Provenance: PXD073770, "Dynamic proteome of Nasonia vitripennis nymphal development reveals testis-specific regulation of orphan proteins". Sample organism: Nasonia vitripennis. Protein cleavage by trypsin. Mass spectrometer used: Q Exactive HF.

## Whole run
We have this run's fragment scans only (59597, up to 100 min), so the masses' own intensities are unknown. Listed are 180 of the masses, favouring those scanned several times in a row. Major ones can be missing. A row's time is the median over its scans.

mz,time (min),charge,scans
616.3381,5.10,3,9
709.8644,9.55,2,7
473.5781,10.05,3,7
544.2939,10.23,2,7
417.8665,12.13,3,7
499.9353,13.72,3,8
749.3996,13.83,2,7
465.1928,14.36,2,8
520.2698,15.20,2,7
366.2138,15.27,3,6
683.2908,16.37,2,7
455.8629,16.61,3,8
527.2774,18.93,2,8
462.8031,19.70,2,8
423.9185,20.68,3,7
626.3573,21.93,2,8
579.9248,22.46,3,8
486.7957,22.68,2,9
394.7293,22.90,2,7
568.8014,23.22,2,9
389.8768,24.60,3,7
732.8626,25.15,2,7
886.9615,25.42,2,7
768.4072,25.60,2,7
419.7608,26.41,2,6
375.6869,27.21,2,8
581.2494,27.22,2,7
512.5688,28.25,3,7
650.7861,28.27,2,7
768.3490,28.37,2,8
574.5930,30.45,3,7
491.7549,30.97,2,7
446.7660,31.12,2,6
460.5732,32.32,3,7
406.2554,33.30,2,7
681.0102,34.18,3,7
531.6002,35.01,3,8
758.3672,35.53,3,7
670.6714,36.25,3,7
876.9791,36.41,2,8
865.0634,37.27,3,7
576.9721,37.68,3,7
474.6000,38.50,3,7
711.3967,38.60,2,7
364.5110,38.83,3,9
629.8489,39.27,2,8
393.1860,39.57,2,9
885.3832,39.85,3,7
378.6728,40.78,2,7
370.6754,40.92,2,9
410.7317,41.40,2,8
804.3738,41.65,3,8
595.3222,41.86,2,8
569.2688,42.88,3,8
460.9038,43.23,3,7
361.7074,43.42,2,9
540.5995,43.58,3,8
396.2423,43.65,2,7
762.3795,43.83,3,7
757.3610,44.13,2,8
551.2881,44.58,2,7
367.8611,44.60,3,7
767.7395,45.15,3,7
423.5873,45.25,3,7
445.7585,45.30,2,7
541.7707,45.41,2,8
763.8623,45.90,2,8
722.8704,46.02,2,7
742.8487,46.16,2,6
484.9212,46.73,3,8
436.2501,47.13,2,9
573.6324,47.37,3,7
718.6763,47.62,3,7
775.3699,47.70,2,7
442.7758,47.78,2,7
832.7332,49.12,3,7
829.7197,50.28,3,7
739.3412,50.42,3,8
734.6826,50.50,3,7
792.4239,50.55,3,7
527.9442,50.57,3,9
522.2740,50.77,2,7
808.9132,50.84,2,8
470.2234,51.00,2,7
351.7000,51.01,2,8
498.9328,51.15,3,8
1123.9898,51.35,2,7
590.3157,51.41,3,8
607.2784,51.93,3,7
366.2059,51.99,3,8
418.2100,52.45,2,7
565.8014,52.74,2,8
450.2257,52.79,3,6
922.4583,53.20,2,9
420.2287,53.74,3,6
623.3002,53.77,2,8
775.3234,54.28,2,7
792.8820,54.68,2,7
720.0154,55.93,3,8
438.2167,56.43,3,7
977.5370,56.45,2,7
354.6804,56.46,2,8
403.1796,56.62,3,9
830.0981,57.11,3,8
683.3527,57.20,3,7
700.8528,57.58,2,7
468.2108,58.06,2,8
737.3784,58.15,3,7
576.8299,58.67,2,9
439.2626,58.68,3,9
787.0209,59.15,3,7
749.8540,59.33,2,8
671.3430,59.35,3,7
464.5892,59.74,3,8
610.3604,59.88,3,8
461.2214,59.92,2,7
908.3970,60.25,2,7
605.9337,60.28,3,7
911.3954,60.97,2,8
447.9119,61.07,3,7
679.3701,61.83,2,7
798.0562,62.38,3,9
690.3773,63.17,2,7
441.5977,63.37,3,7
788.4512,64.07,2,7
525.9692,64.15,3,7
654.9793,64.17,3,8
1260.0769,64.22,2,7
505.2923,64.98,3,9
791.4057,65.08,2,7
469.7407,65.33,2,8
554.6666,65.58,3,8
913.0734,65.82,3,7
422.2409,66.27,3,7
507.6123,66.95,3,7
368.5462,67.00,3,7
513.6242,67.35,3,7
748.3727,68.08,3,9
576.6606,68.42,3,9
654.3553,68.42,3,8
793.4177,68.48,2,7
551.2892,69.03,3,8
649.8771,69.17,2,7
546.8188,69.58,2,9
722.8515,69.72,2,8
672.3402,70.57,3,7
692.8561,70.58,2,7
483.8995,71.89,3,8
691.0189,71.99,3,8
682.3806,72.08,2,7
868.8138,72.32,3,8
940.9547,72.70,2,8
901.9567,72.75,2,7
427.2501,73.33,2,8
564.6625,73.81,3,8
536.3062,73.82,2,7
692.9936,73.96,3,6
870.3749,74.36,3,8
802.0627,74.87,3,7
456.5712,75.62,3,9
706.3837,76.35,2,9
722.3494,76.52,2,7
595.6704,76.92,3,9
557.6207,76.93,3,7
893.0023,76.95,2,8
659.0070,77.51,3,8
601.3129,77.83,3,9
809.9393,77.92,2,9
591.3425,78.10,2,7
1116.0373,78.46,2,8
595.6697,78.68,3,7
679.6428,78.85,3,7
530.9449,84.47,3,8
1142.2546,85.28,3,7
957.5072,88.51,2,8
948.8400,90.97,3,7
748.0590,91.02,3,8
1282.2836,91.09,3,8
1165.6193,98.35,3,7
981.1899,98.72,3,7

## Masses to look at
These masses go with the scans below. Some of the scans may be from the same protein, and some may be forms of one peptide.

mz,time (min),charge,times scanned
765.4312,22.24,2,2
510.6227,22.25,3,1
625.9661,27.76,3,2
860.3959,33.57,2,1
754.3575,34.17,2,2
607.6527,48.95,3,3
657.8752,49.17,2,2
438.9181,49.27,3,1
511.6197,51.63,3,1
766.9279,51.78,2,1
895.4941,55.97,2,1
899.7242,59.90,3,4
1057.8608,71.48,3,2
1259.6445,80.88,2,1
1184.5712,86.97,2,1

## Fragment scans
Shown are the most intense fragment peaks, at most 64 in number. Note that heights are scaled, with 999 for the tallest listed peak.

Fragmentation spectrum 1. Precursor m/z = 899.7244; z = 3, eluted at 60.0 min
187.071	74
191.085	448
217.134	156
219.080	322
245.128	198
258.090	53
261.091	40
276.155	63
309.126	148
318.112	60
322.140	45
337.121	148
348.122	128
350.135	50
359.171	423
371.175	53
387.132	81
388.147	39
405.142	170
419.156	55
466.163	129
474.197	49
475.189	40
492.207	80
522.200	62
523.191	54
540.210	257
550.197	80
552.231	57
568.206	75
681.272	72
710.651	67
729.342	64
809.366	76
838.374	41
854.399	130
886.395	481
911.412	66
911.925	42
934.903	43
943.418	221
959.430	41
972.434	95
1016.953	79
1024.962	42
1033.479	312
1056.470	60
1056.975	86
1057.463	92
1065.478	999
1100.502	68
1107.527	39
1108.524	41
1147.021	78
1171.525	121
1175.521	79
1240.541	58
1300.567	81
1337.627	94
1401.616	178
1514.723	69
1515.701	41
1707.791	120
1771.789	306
Best match: SMEGYPFNPC(+57.02)LTEAQYKEM(+15.99)EEK [very strong]
Assigned peaks:
187.071	74	internal EG
191.085	448	a2+
217.134	156	internal PF-CO
219.080	322	b2+
245.128	198	internal PF
258.090	53	internal PC(+57.02)
261.091	40	internal ME
276.155	63	y2+
309.126	148	unknown
318.112	60	internal MEG
322.140	45	unknown
337.121	148	unknown
348.122	128	b3+
350.135	50	internal EGY
359.171	423	internal PFN
371.175	53	internal PC(+57.02)L
387.132	81	b4-H2O+
388.147	39	unknown
405.142	170	b4+
419.156	55	unknown
466.163	129	unknown
474.197	49	unknown
475.189	40	unknown
492.207	80	internal EAQY
522.200	62	unknown
523.191	54	unknown
540.210	257	a5+
550.197	80	b5-H2O+
552.231	57	y4+
568.206	75	b5+
681.272	72	y5+
710.651	67	unknown
729.342	64	internal PFNPC(+57.02)L
809.366	76	y6+
838.374	41	unknown
854.399	130	y14-CH4SO++
886.395	481	y14++
911.412	66	y15-CH4SO++
911.925	42	unknown
934.903	43	y15-NH3++
943.418	221	y15++
959.430	41	unknown
972.434	95	y7+
1016.953	79	y16++
1024.962	42	unknown
1033.479	312	y17-CH4SO++
1056.470	60	y17-H2O++
1056.975	86	y17-NH3++
1057.463	92	unknown
1065.478	999	y17++
1100.502	68	y8+
1107.527	39	y9-CH4SO+
1108.524	41	y9-CH4SO+ iso1
1147.021	78	unknown
1171.525	121	y9+
1175.521	79	y19++
1240.541	58	unknown
1300.567	81	y10+
1337.627	94	y11-CH4SO+
1401.616	178	y11+
1514.723	69	unknown
1515.701	41	unknown
1707.791	120	y14-CH4SO+
1771.789	306	y14+

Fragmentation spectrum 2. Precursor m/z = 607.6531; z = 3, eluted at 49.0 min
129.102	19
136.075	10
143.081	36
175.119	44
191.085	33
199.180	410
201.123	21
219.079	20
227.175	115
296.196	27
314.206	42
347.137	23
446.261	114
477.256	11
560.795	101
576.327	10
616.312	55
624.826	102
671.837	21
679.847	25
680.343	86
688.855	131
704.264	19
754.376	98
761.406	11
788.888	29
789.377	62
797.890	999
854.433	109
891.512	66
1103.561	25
Best match: IISMQQGGDLGQVYRR [very strong]
Assigned peaks:
129.102	19	unknown
136.075	10	immonium Y
143.081	36	unknown
175.119	44	y1+
191.085	33	internal SM-CO
199.180	410	a2+
201.123	21	internal IS
219.079	20	internal SM
227.175	115	b2+
296.196	27	b3-H2O+
314.206	42	b3+
347.137	23	internal SMQ
446.261	114	y7++
477.256	11	y3-NH3+
560.795	101	y10++
576.327	10	y4-NH3+
616.312	55	y11-NH3++
624.826	102	y11++
671.837	21	unknown
679.847	25	y12-H2O++
680.343	86	y12-NH3++
688.855	131	y12++
704.264	19	unknown
754.376	98	y13++
761.406	11	y6-NH3+
788.888	29	y14-H2O++
789.377	62	y14-NH3++
797.890	999	y14++
854.433	109	y15++
891.512	66	y7+
1103.561	25	y10-NH3+

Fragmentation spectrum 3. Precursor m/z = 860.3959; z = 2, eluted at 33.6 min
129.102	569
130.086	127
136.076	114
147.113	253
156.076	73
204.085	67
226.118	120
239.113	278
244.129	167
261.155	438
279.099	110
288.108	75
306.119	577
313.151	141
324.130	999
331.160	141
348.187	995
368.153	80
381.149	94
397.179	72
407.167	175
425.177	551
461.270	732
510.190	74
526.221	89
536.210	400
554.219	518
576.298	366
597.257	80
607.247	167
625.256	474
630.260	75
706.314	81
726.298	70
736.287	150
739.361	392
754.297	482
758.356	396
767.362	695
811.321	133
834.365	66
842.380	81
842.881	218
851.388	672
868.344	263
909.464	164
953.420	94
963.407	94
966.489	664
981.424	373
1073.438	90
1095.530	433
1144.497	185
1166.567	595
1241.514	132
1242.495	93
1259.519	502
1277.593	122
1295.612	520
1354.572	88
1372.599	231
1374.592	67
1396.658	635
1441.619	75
Best match: GEHTEAEGGIYDISNK [very strong]
Assigned peaks:
129.102	569	y1-H2O+
130.086	127	y1-NH3+
136.076	114	immonium Y
147.113	253	y1+
156.076	73	unknown
204.085	67	unknown
226.118	120	unknown
239.113	278	internal HT
244.129	167	y2-NH3+
261.155	438	y2+
279.099	110	internal YD
288.108	75	unknown
306.119	577	b3-H2O+
313.151	141	unknown
324.130	999	b3+
331.160	141	y3-NH3+
348.187	995	y3+
368.153	80	internal EHT
381.149	94	unknown
397.179	72	a4+
407.167	175	b4-H2O+
425.177	551	b4+
461.270	732	y4+
510.190	74	unknown
526.221	89	a5+
536.210	400	b5-H2O+
554.219	518	b5+
576.298	366	y5+
597.257	80	unknown
607.247	167	b6-H2O+
625.256	474	b6+
630.260	75	b12++
706.314	81	unknown
726.298	70	unknown
736.287	150	b7-H2O+
739.361	392	y6+
754.297	482	b7+
758.356	396	y14-H2O++
767.362	695	y14++
811.321	133	b8+
834.365	66	unknown
842.380	81	unknown
842.881	218	unknown
851.388	672	precursor-H2O++
868.344	263	b9+
909.464	164	y8+
953.420	94	unknown
963.407	94	b10-H2O+
966.489	664	y9+
981.424	373	b10+
1073.438	90	unknown
1095.530	433	y10+
1144.497	185	b11+
1166.567	595	y11+
1241.514	132	b12-H2O+
1242.495	93	unknown
1259.519	502	b12+
1277.593	122	y12-H2O+
1295.612	520	y12+
1354.572	88	unknown
1372.599	231	b13+
1374.592	67	unknown
1396.658	635	y13+
1441.619	75	b14-H2O+

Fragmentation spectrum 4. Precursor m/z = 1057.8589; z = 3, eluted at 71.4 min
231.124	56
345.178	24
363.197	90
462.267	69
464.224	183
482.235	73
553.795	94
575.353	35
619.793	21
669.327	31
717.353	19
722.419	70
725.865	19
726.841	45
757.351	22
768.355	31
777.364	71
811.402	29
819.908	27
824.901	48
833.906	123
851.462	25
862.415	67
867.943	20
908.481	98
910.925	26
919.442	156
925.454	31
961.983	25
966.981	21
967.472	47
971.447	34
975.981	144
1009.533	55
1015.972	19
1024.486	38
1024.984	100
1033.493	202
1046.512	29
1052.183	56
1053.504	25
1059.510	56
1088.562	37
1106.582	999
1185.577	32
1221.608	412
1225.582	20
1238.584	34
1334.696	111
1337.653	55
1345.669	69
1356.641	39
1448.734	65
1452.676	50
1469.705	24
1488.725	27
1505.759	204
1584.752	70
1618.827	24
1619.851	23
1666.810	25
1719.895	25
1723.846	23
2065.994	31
Best match: TDKHPPKDFGDVDTLGNLDPTGEFIVSTR [very strong]
Assigned peaks:
231.124	56	unknown
345.178	24	b3+
363.197	90	y3+
462.267	69	y4+
464.224	183	b4-H2O+
482.235	73	b4+
553.795	94	y10++
575.353	35	y5+
619.793	21	b11++
669.327	31	b12++
717.353	19	unknown
722.419	70	y6+
725.865	19	unknown
726.841	45	b13++
757.351	22	unknown
768.355	31	b14-H2O++
777.364	71	b14++
811.402	29	unknown
819.908	27	unknown
824.901	48	b15-H2O++
833.906	123	b15++
851.462	25	y7+
862.415	67	b16++
867.943	20	unknown
908.481	98	y8+
910.925	26	b17-NH3++
919.442	156	b17++
925.454	31	unknown
961.983	25	unknown
966.981	21	b18-H2O++
967.472	47	b18-NH3++
971.447	34	unknown
975.981	144	b18++
1009.533	55	y9+
1015.972	19	unknown
1024.486	38	b19-H2O++
1024.984	100	b19-NH3++
1033.493	202	b19++
1046.512	29	unknown
1052.183	56	precursor-NH3+++
1053.504	25	unknown
1059.510	56	unknown
1088.562	37	y10-H2O+
1106.582	999	y10+
1185.577	32	unknown
1221.608	412	y11+
1225.582	20	b23++
1238.584	34	b11+
1334.696	111	y12+
1337.653	55	b12+
1345.669	69	y25++
1356.641	39	unknown
1448.734	65	y13+
1452.676	50	b13+
1469.705	24	unknown
1488.725	27	y14-NH3+
1505.759	204	y14+
1584.752	70	unknown
1618.827	24	y15+
1619.851	23	unknown
1666.810	25	b15+
1719.895	25	y16+
1723.846	23	b16+
2065.994	31	b19+

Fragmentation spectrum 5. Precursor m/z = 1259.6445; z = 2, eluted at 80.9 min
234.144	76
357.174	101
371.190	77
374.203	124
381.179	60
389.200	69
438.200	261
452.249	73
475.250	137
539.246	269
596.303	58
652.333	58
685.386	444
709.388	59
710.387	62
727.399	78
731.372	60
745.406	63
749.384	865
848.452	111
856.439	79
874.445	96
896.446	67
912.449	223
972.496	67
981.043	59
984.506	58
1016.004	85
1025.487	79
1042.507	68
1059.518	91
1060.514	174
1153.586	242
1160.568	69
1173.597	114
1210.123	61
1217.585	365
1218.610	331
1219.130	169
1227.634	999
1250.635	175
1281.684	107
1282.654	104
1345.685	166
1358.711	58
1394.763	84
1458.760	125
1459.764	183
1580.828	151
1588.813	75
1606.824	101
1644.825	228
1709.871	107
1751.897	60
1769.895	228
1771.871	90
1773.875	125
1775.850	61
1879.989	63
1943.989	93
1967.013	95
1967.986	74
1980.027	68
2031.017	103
Best match: VSSTLSGLEGELKGTFYPLTGM(+15.99)SK [very strong]
Assigned peaks:
234.144	76	y2+
357.174	101	b4-H2O+
371.190	77	unknown
374.203	124	y4-CH4SO+
381.179	60	y3+
389.200	69	internal SSTL
438.200	261	y4+
452.249	73	unknown
475.250	137	y5-CH4SO+
539.246	269	y5+
596.303	58	unknown
652.333	58	y6+
685.386	444	y7-CH4SO+
709.388	59	unknown
710.387	62	unknown
727.399	78	b8-H2O+
731.372	60	y7-H2O+
745.406	63	b8+
749.384	865	y7+
848.452	111	y8-CH4SO+
856.439	79	b9-H2O+
874.445	96	b9+
896.446	67	unknown
912.449	223	y8+
972.496	67	y18++
981.043	59	unknown
984.506	58	unknown
1016.004	85	y19++
1025.487	79	unknown
1042.507	68	b11-H2O+
1059.518	91	y9+
1060.514	174	b11+
1153.586	242	y11-CH4SO+
1160.568	69	y10+
1173.597	114	b12+
1210.123	61	unknown
1217.585	365	y11+
1218.610	331	unknown
1219.130	169	unknown
1227.634	999	precursor-CH4SO++
1250.635	175	precursor-H2O++
1281.684	107	y12-CH4SO+
1282.654	104	unknown
1345.685	166	y12+
1358.711	58	b14+
1394.763	84	y13-CH4SO+
1458.760	125	y13+
1459.764	183	b15+
1580.828	151	y15-CH4SO+
1588.813	75	b16-H2O+
1606.824	101	b16+
1644.825	228	y15+
1709.871	107	y16-CH4SO+
1751.897	60	b17-H2O+
1769.895	228	b17+
1771.871	90	unknown
1773.875	125	y16+
1775.850	61	unknown
1879.989	63	y18-CH4SO+
1943.989	93	y18+
1967.013	95	y19-CH4SO+
1967.986	74	unknown
1980.027	68	b19+
2031.017	103	y19+

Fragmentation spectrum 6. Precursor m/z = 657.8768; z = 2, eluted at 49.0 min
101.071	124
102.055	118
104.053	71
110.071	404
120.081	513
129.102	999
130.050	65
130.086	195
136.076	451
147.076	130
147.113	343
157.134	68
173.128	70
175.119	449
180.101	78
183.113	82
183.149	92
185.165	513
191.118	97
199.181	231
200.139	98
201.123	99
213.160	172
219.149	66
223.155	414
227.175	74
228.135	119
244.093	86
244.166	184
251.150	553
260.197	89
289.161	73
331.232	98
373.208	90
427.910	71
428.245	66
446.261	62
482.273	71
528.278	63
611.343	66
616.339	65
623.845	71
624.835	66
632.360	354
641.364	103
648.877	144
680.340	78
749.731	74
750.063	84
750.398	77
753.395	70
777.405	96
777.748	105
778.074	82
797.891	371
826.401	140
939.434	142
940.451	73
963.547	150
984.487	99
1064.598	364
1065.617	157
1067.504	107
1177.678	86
Best match: HLTKEIFDALK [very strong]
Assigned peaks:
101.071	124	unknown
102.055	118	immonium E
104.053	71	unknown
110.071	404	immonium H
120.081	513	immonium F
129.102	999	y1-H2O+
130.050	65	unknown
130.086	195	y1-NH3+
136.076	451	unknown
147.076	130	unknown
147.113	343	y1+
157.134	68	unknown
173.128	70	unknown
175.119	449	unknown
180.101	78	unknown
183.113	82	unknown
183.149	92	unknown
185.165	513	unknown
191.118	97	unknown
199.181	231	unknown
200.139	98	unknown
201.123	99	unknown
213.160	172	unknown
219.149	66	unknown
223.155	414	a2+
227.175	74	unknown
228.135	119	unknown
244.093	86	unknown
244.166	184	unknown
251.150	553	b2+
260.197	89	y2+
289.161	73	unknown
331.232	98	y3+
373.208	90	unknown
427.910	71	unknown
428.245	66	y4-H2O+
446.261	62	y4+
482.273	71	y8++
528.278	63	b9++
611.343	66	unknown
616.339	65	unknown
623.845	71	unknown
624.835	66	unknown
632.360	354	unknown
641.364	103	unknown
648.877	144	unknown
680.340	78	unknown
749.731	74	unknown
750.063	84	unknown
750.398	77	unknown
753.395	70	unknown
777.405	96	unknown
777.748	105	unknown
778.074	82	unknown
797.891	371	unknown
826.401	140	unknown
939.434	142	unknown
940.451	73	unknown
963.547	150	y8+
984.487	99	unknown
1064.598	364	y9+
1065.617	157	unknown
1067.504	107	unknown
1177.678	86	y10+

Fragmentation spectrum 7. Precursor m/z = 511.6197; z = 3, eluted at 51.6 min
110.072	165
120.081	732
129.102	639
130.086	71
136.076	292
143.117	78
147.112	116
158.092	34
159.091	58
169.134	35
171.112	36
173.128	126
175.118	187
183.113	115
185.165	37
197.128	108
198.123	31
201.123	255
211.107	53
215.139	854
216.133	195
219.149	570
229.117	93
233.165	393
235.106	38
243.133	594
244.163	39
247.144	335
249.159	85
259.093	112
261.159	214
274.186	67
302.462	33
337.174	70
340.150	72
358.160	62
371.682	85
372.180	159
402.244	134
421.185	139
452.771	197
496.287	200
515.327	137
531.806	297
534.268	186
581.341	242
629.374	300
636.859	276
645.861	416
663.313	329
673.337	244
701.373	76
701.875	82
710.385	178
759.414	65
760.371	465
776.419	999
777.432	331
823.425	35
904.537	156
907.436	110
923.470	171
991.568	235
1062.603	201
Best match: LEEVASKFNLQVR [very strong]
Assigned peaks:
110.072	165	unknown
120.081	732	immonium F
129.102	639	unknown
130.086	71	unknown
136.076	292	unknown
143.117	78	internal VA-CO
147.112	116	unknown
158.092	34	y1-NH3+
159.091	58	unknown
169.134	35	unknown
171.112	36	internal VA
173.128	126	unknown
175.118	187	y1+
183.113	115	unknown
185.165	37	unknown
197.128	108	unknown
198.123	31	internal SK-H2O
201.123	255	internal EV-CO
211.107	53	internal EV-H2O
215.139	854	a2+
216.133	195	internal SK
219.149	570	unknown
229.117	93	internal EV
233.165	393	unknown
235.106	38	unknown
243.133	594	b2+
244.163	39	unknown
247.144	335	unknown
249.159	85	unknown
259.093	112	internal EE
261.159	214	unknown
274.186	67	y2+
302.462	33	unknown
337.174	70	unknown
340.150	72	internal EEV-H2O
358.160	62	internal EEV
371.682	85	unknown
372.180	159	b3+
402.244	134	y3+
421.185	139	unknown
452.771	197	y7++
496.287	200	y8++
515.327	137	y4+
531.806	297	y9++
534.268	186	unknown
581.341	242	y10++
629.374	300	y5+
636.859	276	y11-H2O++
645.861	416	y11++
663.313	329	unknown
673.337	244	unknown
701.373	76	y12-H2O++
701.875	82	y12-NH3++
710.385	178	y12++
759.414	65	y6-NH3+
760.371	465	unknown
776.419	999	unknown
777.432	331	unknown
823.425	35	unknown
904.537	156	y7+
907.436	110	unknown
923.470	171	unknown
991.568	235	y8+
1062.603	201	y9+

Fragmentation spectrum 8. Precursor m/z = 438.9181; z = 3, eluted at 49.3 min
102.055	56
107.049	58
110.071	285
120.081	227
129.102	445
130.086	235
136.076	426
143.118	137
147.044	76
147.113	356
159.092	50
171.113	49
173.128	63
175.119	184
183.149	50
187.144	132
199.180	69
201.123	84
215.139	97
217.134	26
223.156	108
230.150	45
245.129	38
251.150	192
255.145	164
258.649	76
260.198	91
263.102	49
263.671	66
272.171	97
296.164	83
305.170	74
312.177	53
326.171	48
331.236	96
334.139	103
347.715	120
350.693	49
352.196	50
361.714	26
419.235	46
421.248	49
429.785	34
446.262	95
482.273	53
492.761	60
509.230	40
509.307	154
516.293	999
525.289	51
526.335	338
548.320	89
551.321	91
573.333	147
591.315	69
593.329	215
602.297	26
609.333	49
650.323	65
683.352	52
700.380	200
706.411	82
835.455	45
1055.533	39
Same neutral mass as scan 6, at another charge and at about the same time. Shared peaks include scan 6's b2+, y1+, y2+, y3+, y4+ and y8++.
Best match: HLTKEIFDALK [very strong]
Assigned peaks:
102.055	56	immonium E
107.049	58	unknown
110.071	285	immonium H
120.081	227	immonium F
129.102	445	y1-H2O+
130.086	235	y1-NH3+
136.076	426	unknown
143.118	137	unknown
147.044	76	unknown
147.113	356	y1+
159.092	50	unknown
171.113	49	unknown
173.128	63	unknown
175.119	184	unknown
183.149	50	unknown
187.144	132	unknown
199.180	69	unknown
201.123	84	unknown
215.139	97	unknown
217.134	26	unknown
223.156	108	a2+
230.150	45	unknown
245.129	38	unknown
251.150	192	b2+
255.145	164	unknown
258.649	76	unknown
260.198	91	y2+
263.102	49	unknown
263.671	66	unknown
272.171	97	unknown
296.164	83	b5-H2O++
305.170	74	b5++
312.177	53	unknown
326.171	48	unknown
331.236	96	y3+
334.139	103	internal FDA
347.715	120	unknown
350.693	49	unknown
352.196	50	b3+
361.714	26	b6++
419.235	46	unknown
421.248	49	unknown
429.785	34	unknown
446.262	95	y4+
482.273	53	y8++
492.761	60	b8++
509.230	40	unknown
509.307	154	unknown
516.293	999	unknown
525.289	51	unknown
526.335	338	unknown
548.320	89	unknown
551.321	91	unknown
573.333	147	unknown
591.315	69	b5-H2O+
593.329	215	y5+
602.297	26	unknown
609.333	49	b5+
650.323	65	unknown
683.352	52	unknown
700.380	200	unknown
706.411	82	y6+
835.455	45	y7+
1055.533	39	b9+

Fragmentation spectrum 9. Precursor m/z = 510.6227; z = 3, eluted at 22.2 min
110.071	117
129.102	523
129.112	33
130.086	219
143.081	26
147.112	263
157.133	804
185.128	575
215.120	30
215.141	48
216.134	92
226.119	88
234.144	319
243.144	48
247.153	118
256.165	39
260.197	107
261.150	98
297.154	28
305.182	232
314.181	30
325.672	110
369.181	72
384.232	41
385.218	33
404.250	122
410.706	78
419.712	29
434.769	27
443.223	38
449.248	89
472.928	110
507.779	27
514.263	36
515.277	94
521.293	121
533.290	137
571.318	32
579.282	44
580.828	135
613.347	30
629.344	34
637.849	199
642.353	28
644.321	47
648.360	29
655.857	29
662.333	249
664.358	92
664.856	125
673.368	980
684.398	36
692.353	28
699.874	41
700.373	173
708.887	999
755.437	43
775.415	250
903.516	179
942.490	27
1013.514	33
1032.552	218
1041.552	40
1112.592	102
Best match: LAANKEKLEEVASK [very strong]
Assigned peaks:
110.071	117	unknown
129.102	523	y1-H2O+
129.112	33	unknown
130.086	219	y1-NH3+
143.081	26	internal AA
147.112	263	y1+
157.133	804	a2+
185.128	575	b2+
215.120	30	unknown
215.141	48	unknown
216.134	92	y2-H2O+
226.119	88	unknown
234.144	319	y2+
243.144	48	internal NK
247.153	118	unknown
256.165	39	b3+
260.197	107	unknown
261.150	98	unknown
297.154	28	unknown
305.182	232	y3+
314.181	30	internal ANK
325.672	110	unknown
369.181	72	unknown
384.232	41	unknown
385.218	33	internal AANK
404.250	122	y4+
410.706	78	unknown
419.712	29	unknown
434.769	27	b8++
443.223	38	internal ANKE
449.248	89	y12+++
472.928	110	y13+++
507.779	27	y9-H2O++
514.263	36	unknown
515.277	94	y5-H2O+
521.293	121	unknown
533.290	137	y5+
571.318	32	unknown
579.282	44	unknown
580.828	135	y10++
613.347	30	b11++
629.344	34	unknown
637.849	199	y11++
642.353	28	unknown
644.321	47	y6-H2O+
648.360	29	unknown
655.857	29	unknown
662.333	249	y6+
664.358	92	y12-H2O++
664.856	125	y12-NH3++
673.368	980	y12++
684.398	36	unknown
692.353	28	unknown
699.874	41	y13-H2O++
700.373	173	y13-NH3++
708.887	999	y13++
755.437	43	b7+
775.415	250	y7+
903.516	179	y8+
942.490	27	unknown
1013.514	33	unknown
1032.552	218	y9+
1041.552	40	unknown
1112.592	102	unknown

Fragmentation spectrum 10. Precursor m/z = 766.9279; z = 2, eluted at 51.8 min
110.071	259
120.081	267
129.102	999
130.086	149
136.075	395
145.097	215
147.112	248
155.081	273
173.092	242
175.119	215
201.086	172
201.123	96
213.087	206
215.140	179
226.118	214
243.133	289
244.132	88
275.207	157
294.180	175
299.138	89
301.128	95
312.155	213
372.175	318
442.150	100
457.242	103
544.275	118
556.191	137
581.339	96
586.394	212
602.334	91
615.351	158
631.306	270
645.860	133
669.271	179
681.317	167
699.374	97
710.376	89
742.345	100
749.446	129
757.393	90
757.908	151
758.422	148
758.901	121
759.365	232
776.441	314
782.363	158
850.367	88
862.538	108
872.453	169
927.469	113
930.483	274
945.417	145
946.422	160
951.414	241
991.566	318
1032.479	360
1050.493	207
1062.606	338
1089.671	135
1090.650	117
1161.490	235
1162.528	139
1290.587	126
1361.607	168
Same neutral mass as scan 7, at another charge and at about the same time. Shared peaks include scan 7's b2+, b3+, y1+, y8+, y9+, y10++, y11++ and y12++.
Best match: LEEVASKFNLQVR [very strong]
Assigned peaks:
110.071	259	unknown
120.081	267	immonium F
129.102	999	unknown
130.086	149	unknown
136.075	395	unknown
145.097	215	unknown
147.112	248	unknown
155.081	273	unknown
173.092	242	unknown
175.119	215	y1+
201.086	172	unknown
201.123	96	unknown
213.087	206	unknown
215.140	179	a2+
226.118	214	unknown
243.133	289	b2+
244.132	88	unknown
275.207	157	unknown
294.180	175	unknown
299.138	89	unknown
301.128	95	unknown
312.155	213	unknown
372.175	318	b3+
442.150	100	unknown
457.242	103	unknown
544.275	118	unknown
556.191	137	unknown
581.339	96	y10++
586.394	212	unknown
602.334	91	unknown
615.351	158	unknown
631.306	270	unknown
645.860	133	y11++
669.271	179	unknown
681.317	167	unknown
699.374	97	unknown
710.376	89	y12++
742.345	100	unknown
749.446	129	unknown
757.393	90	unknown
757.908	151	unknown
758.422	148	unknown
758.901	121	unknown
759.365	232	unknown
776.441	314	y6+
782.363	158	unknown
850.367	88	unknown
862.538	108	unknown
872.453	169	unknown
927.469	113	unknown
930.483	274	unknown
945.417	145	unknown
946.422	160	unknown
951.414	241	unknown
991.566	318	y8+
1032.479	360	unknown
1050.493	207	unknown
1062.606	338	y9+
1089.671	135	unknown
1090.650	117	unknown
1161.490	235	unknown
1162.528	139	unknown
1290.587	126	unknown
1361.607	168	unknown
Likely interfering peptide: ATAEEC(+57.02)LQSSYFK/2 at m/z 767.35, with 147.112 y1+ | 173.092 b2+ | 294.180 y2+ | 457.242 y3+ | 544.275 y4+ | 631.306 y5+ | 759.365 y6+ | 872.453 y7+ | 1032.479 y8+ | 1361.607 y11+

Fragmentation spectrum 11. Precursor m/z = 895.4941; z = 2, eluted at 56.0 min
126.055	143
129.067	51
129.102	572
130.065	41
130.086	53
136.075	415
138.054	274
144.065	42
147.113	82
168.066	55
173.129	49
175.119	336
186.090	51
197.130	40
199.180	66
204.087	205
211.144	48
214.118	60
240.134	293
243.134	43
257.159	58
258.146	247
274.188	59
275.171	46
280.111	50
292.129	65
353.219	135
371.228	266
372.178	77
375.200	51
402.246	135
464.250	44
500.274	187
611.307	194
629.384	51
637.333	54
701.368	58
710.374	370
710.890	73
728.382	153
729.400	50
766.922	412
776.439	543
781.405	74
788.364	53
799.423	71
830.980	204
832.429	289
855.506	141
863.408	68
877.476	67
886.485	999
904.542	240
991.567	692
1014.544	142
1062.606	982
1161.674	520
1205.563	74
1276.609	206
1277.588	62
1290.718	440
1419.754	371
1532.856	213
Compared with scan 10, this peptide measures about 257.13 Da heavier. The peaks in common include that scan's y1+, y6+, y8+, y9+ and y12++. Shifted by that mass: that scan's b2+ to 500.274 (b4+ here).
Best match: EKLEEVASKFNLQVR [very strong]
Assigned peaks:
126.055	143	unknown
129.067	51	unknown
129.102	572	unknown
130.065	41	unknown
130.086	53	unknown
136.075	415	unknown
138.054	274	unknown
144.065	42	unknown
147.113	82	unknown
168.066	55	unknown
173.129	49	unknown
175.119	336	y1+
186.090	51	unknown
197.130	40	unknown
199.180	66	unknown
204.087	205	unknown
211.144	48	unknown
214.118	60	unknown
240.134	293	b2-H2O+
243.134	43	internal LE
257.159	58	y2-NH3+
258.146	247	b2+
274.188	59	y2+
275.171	46	unknown
280.111	50	unknown
292.129	65	unknown
353.219	135	b3-H2O+
371.228	266	b3+
372.178	77	internal LEE
375.200	51	internal FNL
402.246	135	y3+
464.250	44	unknown
500.274	187	b4+
611.307	194	b5-H2O+
629.384	51	y5+
637.333	54	unknown
701.368	58	y12-H2O++
710.374	370	y12++
710.890	73	unknown
728.382	153	b6+
729.400	50	unknown
766.922	412	y13++
776.439	543	y6+
781.405	74	b7-H2O+
788.364	53	unknown
799.423	71	b7+
830.980	204	y14++
832.429	289	unknown
855.506	141	unknown
863.408	68	unknown
877.476	67	unknown
886.485	999	precursor-H2O++
904.542	240	y7+
991.567	692	y8+
1014.544	142	b9+
1062.606	982	y9+
1161.674	520	y10+
1205.563	74	unknown
1276.609	206	unknown
1277.588	62	unknown
1290.718	440	y11+
1419.754	371	y12+
1532.856	213	y13+

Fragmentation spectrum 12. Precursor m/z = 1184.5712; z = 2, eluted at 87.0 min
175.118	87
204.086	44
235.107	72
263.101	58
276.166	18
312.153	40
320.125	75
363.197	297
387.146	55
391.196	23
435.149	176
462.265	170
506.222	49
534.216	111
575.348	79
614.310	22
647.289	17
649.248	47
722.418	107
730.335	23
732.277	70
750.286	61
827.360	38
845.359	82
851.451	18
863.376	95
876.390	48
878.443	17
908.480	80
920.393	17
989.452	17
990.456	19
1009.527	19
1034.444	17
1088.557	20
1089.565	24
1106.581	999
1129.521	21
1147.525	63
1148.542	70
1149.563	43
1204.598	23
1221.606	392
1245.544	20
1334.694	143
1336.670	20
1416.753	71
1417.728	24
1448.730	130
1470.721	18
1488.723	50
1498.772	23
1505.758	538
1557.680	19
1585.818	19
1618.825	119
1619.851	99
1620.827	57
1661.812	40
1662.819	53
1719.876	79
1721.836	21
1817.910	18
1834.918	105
Compared with scan 4, the neutral mass is about 803.43 Da lighter. Shared peaks include scan 4's y9+, y10+, y11+, y12+, y13+, y14+, y15+ and y16+. Moved by the same mass: scan 4's b11+ to 435.149 (b4+ here), b12+ to 534.216 (b5+ here), b13+ to 649.248 (b6+ here), b15+ to 863.376 (b8+ here).
Best match: DFGDVDTLGNLDPTGEFIVSTR [very strong]
Assigned peaks:
175.118	87	y1+
204.086	44	unknown
235.107	72	a2+
263.101	58	b2+
276.166	18	y2+
312.153	40	unknown
320.125	75	b3+
363.197	297	y3+
387.146	55	internal GDVD
391.196	23	unknown
435.149	176	b4+
462.265	170	y4+
506.222	49	a5+
534.216	111	b5+
575.348	79	y5+
614.310	22	unknown
647.289	17	unknown
649.248	47	b6+
722.418	107	y6+
730.335	23	unknown
732.277	70	b7-H2O+
750.286	61	b7+
827.360	38	unknown
845.359	82	b8-H2O+
851.451	18	y7+
863.376	95	b8+
876.390	48	unknown
878.443	17	unknown
908.480	80	y8+
920.393	17	b9+
989.452	17	unknown
990.456	19	unknown
1009.527	19	y9+
1034.444	17	b10+
1088.557	20	y10-H2O+
1089.565	24	y10-NH3+
1106.581	999	y10+
1129.521	21	b11-H2O+
1147.525	63	b11+
1148.542	70	unknown
1149.563	43	unknown
1204.598	23	y11-NH3+
1221.606	392	y11+
1245.544	20	unknown
1334.694	143	y12+
1336.670	20	unknown
1416.753	71	unknown
1417.728	24	unknown
1448.730	130	y13+
1470.721	18	unknown
1488.723	50	y14-NH3+
1498.772	23	unknown
1505.758	538	y14+
1557.680	19	unknown
1585.818	19	unknown
1618.825	119	y15+
1619.851	99	unknown
1620.827	57	unknown
1661.812	40	unknown
1662.819	53	unknown
1719.876	79	y16+
1721.836	21	unknown
1817.910	18	y17-NH3+
1834.918	105	y17+

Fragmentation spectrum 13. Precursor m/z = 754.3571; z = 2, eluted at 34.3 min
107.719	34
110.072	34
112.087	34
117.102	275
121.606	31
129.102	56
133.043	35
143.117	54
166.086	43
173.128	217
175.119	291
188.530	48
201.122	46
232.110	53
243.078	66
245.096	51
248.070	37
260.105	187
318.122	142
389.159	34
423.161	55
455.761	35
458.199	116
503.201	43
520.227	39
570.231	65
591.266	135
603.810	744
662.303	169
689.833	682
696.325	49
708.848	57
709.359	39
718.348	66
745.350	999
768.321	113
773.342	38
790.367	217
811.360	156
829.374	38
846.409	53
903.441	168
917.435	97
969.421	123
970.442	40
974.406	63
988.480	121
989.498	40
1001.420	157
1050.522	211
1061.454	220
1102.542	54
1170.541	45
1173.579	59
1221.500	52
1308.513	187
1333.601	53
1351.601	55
Best match: EGDRFLQAANAC(+57.02)R [very strong]
Assigned peaks:
107.719	34	unknown
110.072	34	unknown
112.087	34	immonium R-NH3
117.102	275	unknown
121.606	31	unknown
129.102	56	unknown
133.043	35	immonium C(cam)
143.117	54	unknown
166.086	43	unknown
173.128	217	unknown
175.119	291	y1+
188.530	48	unknown
201.122	46	unknown
232.110	53	unknown
243.078	66	unknown
245.096	51	unknown
248.070	37	unknown
260.105	187	unknown
318.122	142	y2-NH3+
389.159	34	y3-NH3+
423.161	55	unknown
455.761	35	unknown
458.199	116	b4+
503.201	43	y4-NH3+
520.227	39	y4+
570.231	65	unknown
591.266	135	y5+
603.810	744	y10++
662.303	169	y6+
689.833	682	y12++
696.325	49	unknown
708.848	57	unknown
709.359	39	unknown
718.348	66	b6+
745.350	999	precursor-H2O++
768.321	113	unknown
773.342	38	y7-NH3+
790.367	217	y7+
811.360	156	unknown
829.374	38	b7-NH3+
846.409	53	b7+
903.441	168	y8+
917.435	97	b8+
969.421	123	unknown
970.442	40	unknown
974.406	63	unknown
988.480	121	b9+
989.498	40	unknown
1001.420	157	unknown
1050.522	211	y9+
1061.454	220	unknown
1102.542	54	b10+
1170.541	45	unknown
1173.579	59	b11+
1221.500	52	unknown
1308.513	187	unknown
1333.601	53	b12+
1351.601	55	unknown
Likely interfering peptide: SLSC(+57.02)SYDQETYR/2 at m/z 754.82, with 201.122 b2+ | 696.325 y5+ | 811.360 y6+ | 1061.454 y8+ | 1308.513 y10+

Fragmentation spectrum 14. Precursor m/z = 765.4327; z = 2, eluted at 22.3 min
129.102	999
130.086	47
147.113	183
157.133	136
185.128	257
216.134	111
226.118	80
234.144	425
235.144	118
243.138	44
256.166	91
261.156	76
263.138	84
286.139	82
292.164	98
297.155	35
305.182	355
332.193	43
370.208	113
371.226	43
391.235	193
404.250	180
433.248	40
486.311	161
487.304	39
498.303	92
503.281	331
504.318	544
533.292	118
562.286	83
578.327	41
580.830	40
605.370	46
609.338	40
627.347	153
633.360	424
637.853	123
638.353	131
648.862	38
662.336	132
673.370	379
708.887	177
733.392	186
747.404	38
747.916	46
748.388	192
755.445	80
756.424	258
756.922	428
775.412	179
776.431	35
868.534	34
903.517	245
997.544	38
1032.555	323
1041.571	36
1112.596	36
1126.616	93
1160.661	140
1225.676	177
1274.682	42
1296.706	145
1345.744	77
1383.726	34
The same neutral mass as scan 9, in a different charge state and at about the same time. The peaks in common include that scan's y6+, y7+, y8+, y9+, y10++, y11++, y12++ and y13++.
Best match: LAANKEKLEEVASK [very strong]
Assigned peaks:
129.102	999	y1-H2O+
130.086	47	y1-NH3+
147.113	183	y1+
157.133	136	a2+
185.128	257	b2+
216.134	111	y2-H2O+
226.118	80	unknown
234.144	425	y2+
235.144	118	unknown
243.138	44	unknown
256.166	91	b3+
261.156	76	unknown
263.138	84	unknown
286.139	82	unknown
292.164	98	unknown
297.155	35	unknown
305.182	355	y3+
332.193	43	unknown
370.208	113	b4+
371.226	43	internal EKL
391.235	193	unknown
404.250	180	y4+
433.248	40	unknown
486.311	161	unknown
487.304	39	unknown
498.303	92	b5+
503.281	331	unknown
504.318	544	unknown
533.292	118	y5+
562.286	83	unknown
578.327	41	unknown
580.830	40	y10++
605.370	46	unknown
609.338	40	b6-H2O+
627.347	153	b6+
633.360	424	unknown
637.853	123	y11++
638.353	131	y11++ iso1
648.862	38	b12++
662.336	132	y6+
673.370	379	y12++
708.887	177	y13++
733.392	186	unknown
747.404	38	unknown
747.916	46	unknown
748.388	192	unknown
755.445	80	b7+
756.424	258	precursor-H2O++
756.922	428	precursor-NH3++
775.412	179	y7+
776.431	35	unknown
868.534	34	b8+
903.517	245	y8+
997.544	38	unknown
1032.555	323	y9+
1041.571	36	unknown
1112.596	36	unknown
1126.616	93	b10+
1160.661	140	y10+
1225.676	177	b11+
1274.682	42	y11+
1296.706	145	b12+
1345.744	77	y12+
1383.726	34	unknown

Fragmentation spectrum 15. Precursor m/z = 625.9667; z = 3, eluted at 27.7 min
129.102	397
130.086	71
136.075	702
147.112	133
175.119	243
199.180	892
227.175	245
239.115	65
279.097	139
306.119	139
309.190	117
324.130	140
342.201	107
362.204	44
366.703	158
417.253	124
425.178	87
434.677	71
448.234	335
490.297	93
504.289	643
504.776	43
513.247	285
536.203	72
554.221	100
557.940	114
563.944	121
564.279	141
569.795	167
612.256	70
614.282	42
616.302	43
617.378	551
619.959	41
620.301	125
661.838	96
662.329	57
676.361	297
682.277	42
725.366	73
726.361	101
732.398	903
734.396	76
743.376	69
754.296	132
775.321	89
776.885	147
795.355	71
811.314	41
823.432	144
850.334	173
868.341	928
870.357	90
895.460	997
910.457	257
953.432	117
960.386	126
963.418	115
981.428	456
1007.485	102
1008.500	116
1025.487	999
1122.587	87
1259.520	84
Relative to scan 3, this peptide measures about 156.10 Da heavier. The peaks in common include scan 3's b3+, b4+, b5+, b7+, b8+, b9+, b10+ and b12+. Moved by the same mass: scan 3's y2+ to 417.253 (y3+ here), y3+ to 504.289 (y4+ here), y4+ to 617.378 (y5+ here), y5+ to 732.398 (y6+ here), y6+ to 895.460 (y7+ here).
Best match: GEHTEAEGGIYDISNKR [very strong]
Assigned peaks:
129.102	397	unknown
130.086	71	unknown
136.075	702	immonium Y
147.112	133	unknown
175.119	243	y1+
199.180	892	unknown
227.175	245	unknown
239.115	65	internal HT
279.097	139	internal YD
306.119	139	b3-H2O+
309.190	117	y5++
324.130	140	b3+
342.201	107	unknown
362.204	44	unknown
366.703	158	y6++
417.253	124	y3+
425.178	87	b4+
434.677	71	b9++
448.234	335	y7++
490.297	93	unknown
504.289	643	y4+
504.776	43	y8++
513.247	285	unknown
536.203	72	b5-H2O+
554.221	100	b5+
557.940	114	unknown
563.944	121	y15+++
564.279	141	y15+++ iso1
569.795	167	unknown
612.256	70	unknown
614.282	42	unknown
616.302	43	unknown
617.378	551	y5+
619.959	41	precursor-H2O+++
620.301	125	unknown
661.838	96	y12++
662.329	57	unknown
676.361	297	unknown
682.277	42	unknown
725.366	73	unknown
726.361	101	y13++
732.398	903	y6+
734.396	76	unknown
743.376	69	unknown
754.296	132	b7+
775.321	89	unknown
776.885	147	y14++
795.355	71	unknown
811.314	41	b8+
823.432	144	unknown
850.334	173	b9-H2O+
868.341	928	b9+
870.357	90	unknown
895.460	997	y7+
910.457	257	unknown
953.432	117	a10+
960.386	126	unknown
963.418	115	b10-H2O+
981.428	456	b10+
1007.485	102	unknown
1008.500	116	unknown
1025.487	999	unknown
1122.587	87	y10+
1259.520	84	b12+
Likely interfering peptide: LIDSFGEKTNK/2 at m/z 626.33, with 147.112 y1+ | 227.175 b2+ | 342.201 b3+ | 362.204 y3+ | 490.297 y4+ | 676.361 y6+ | 823.432 y7+ | 910.457 y8+ | 1025.487 y9+

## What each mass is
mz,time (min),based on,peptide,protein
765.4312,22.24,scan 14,LAANKEKLEEVASK,arginine kinase (A0A7M7QZS6)
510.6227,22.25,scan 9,LAANKEKLEEVASK,arginine kinase (A0A7M7QZS6)
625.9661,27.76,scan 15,GEHTEAEGGIYDISNKR,arginine kinase (A0A7M7QZS6)
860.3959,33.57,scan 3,GEHTEAEGGIYDISNK,arginine kinase (A0A7M7QZS6)
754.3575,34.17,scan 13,EGDRFLQAANAC(+57.02)R,arginine kinase (A0A7M7QZS6)
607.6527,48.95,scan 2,IISMQQGGDLGQVYRR,arginine kinase (A0A7M7QZS6)
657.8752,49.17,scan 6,HLTKEIFDALK,arginine kinase (A0A7M7QZS6)
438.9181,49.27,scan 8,HLTKEIFDALK,arginine kinase (A0A7M7QZS6)
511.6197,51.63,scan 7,LEEVASKFNLQVR,arginine kinase (A0A7M7QZS6)
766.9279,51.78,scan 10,LEEVASKFNLQVR,arginine kinase (A0A7M7QZS6)
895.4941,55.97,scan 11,EKLEEVASKFNLQVR,arginine kinase (A0A7M7QZS6)
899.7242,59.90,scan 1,SMEGYPFNPC(+57.02)LTEAQYKEM(+15.99)EEK,arginine kinase (A0A7M7QZS6)
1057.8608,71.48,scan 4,TDKHPPKDFGDVDTLGNLDPTGEFIVSTR,arginine kinase (A0A7M7QZS6)
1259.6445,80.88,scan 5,VSSTLSGLEGELKGTFYPLTGM(+15.99)SK,arginine kinase (A0A7M7QZS6)
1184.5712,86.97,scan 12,DFGDVDTLGNLDPTGEFIVSTR,arginine kinase (A0A7M7QZS6)

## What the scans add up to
- Scans 1, 2, 3, 4, 5, 6, 7, 8, 9, 10, 11, 12, 13, 14 and 15: 12 peptides of arginine kinase (A0A7M7QZS6). These scans cover residues 76-86, 142-170, 176-221, 236-248, 276-291, 336-355 and 359-375 of its 402 residues.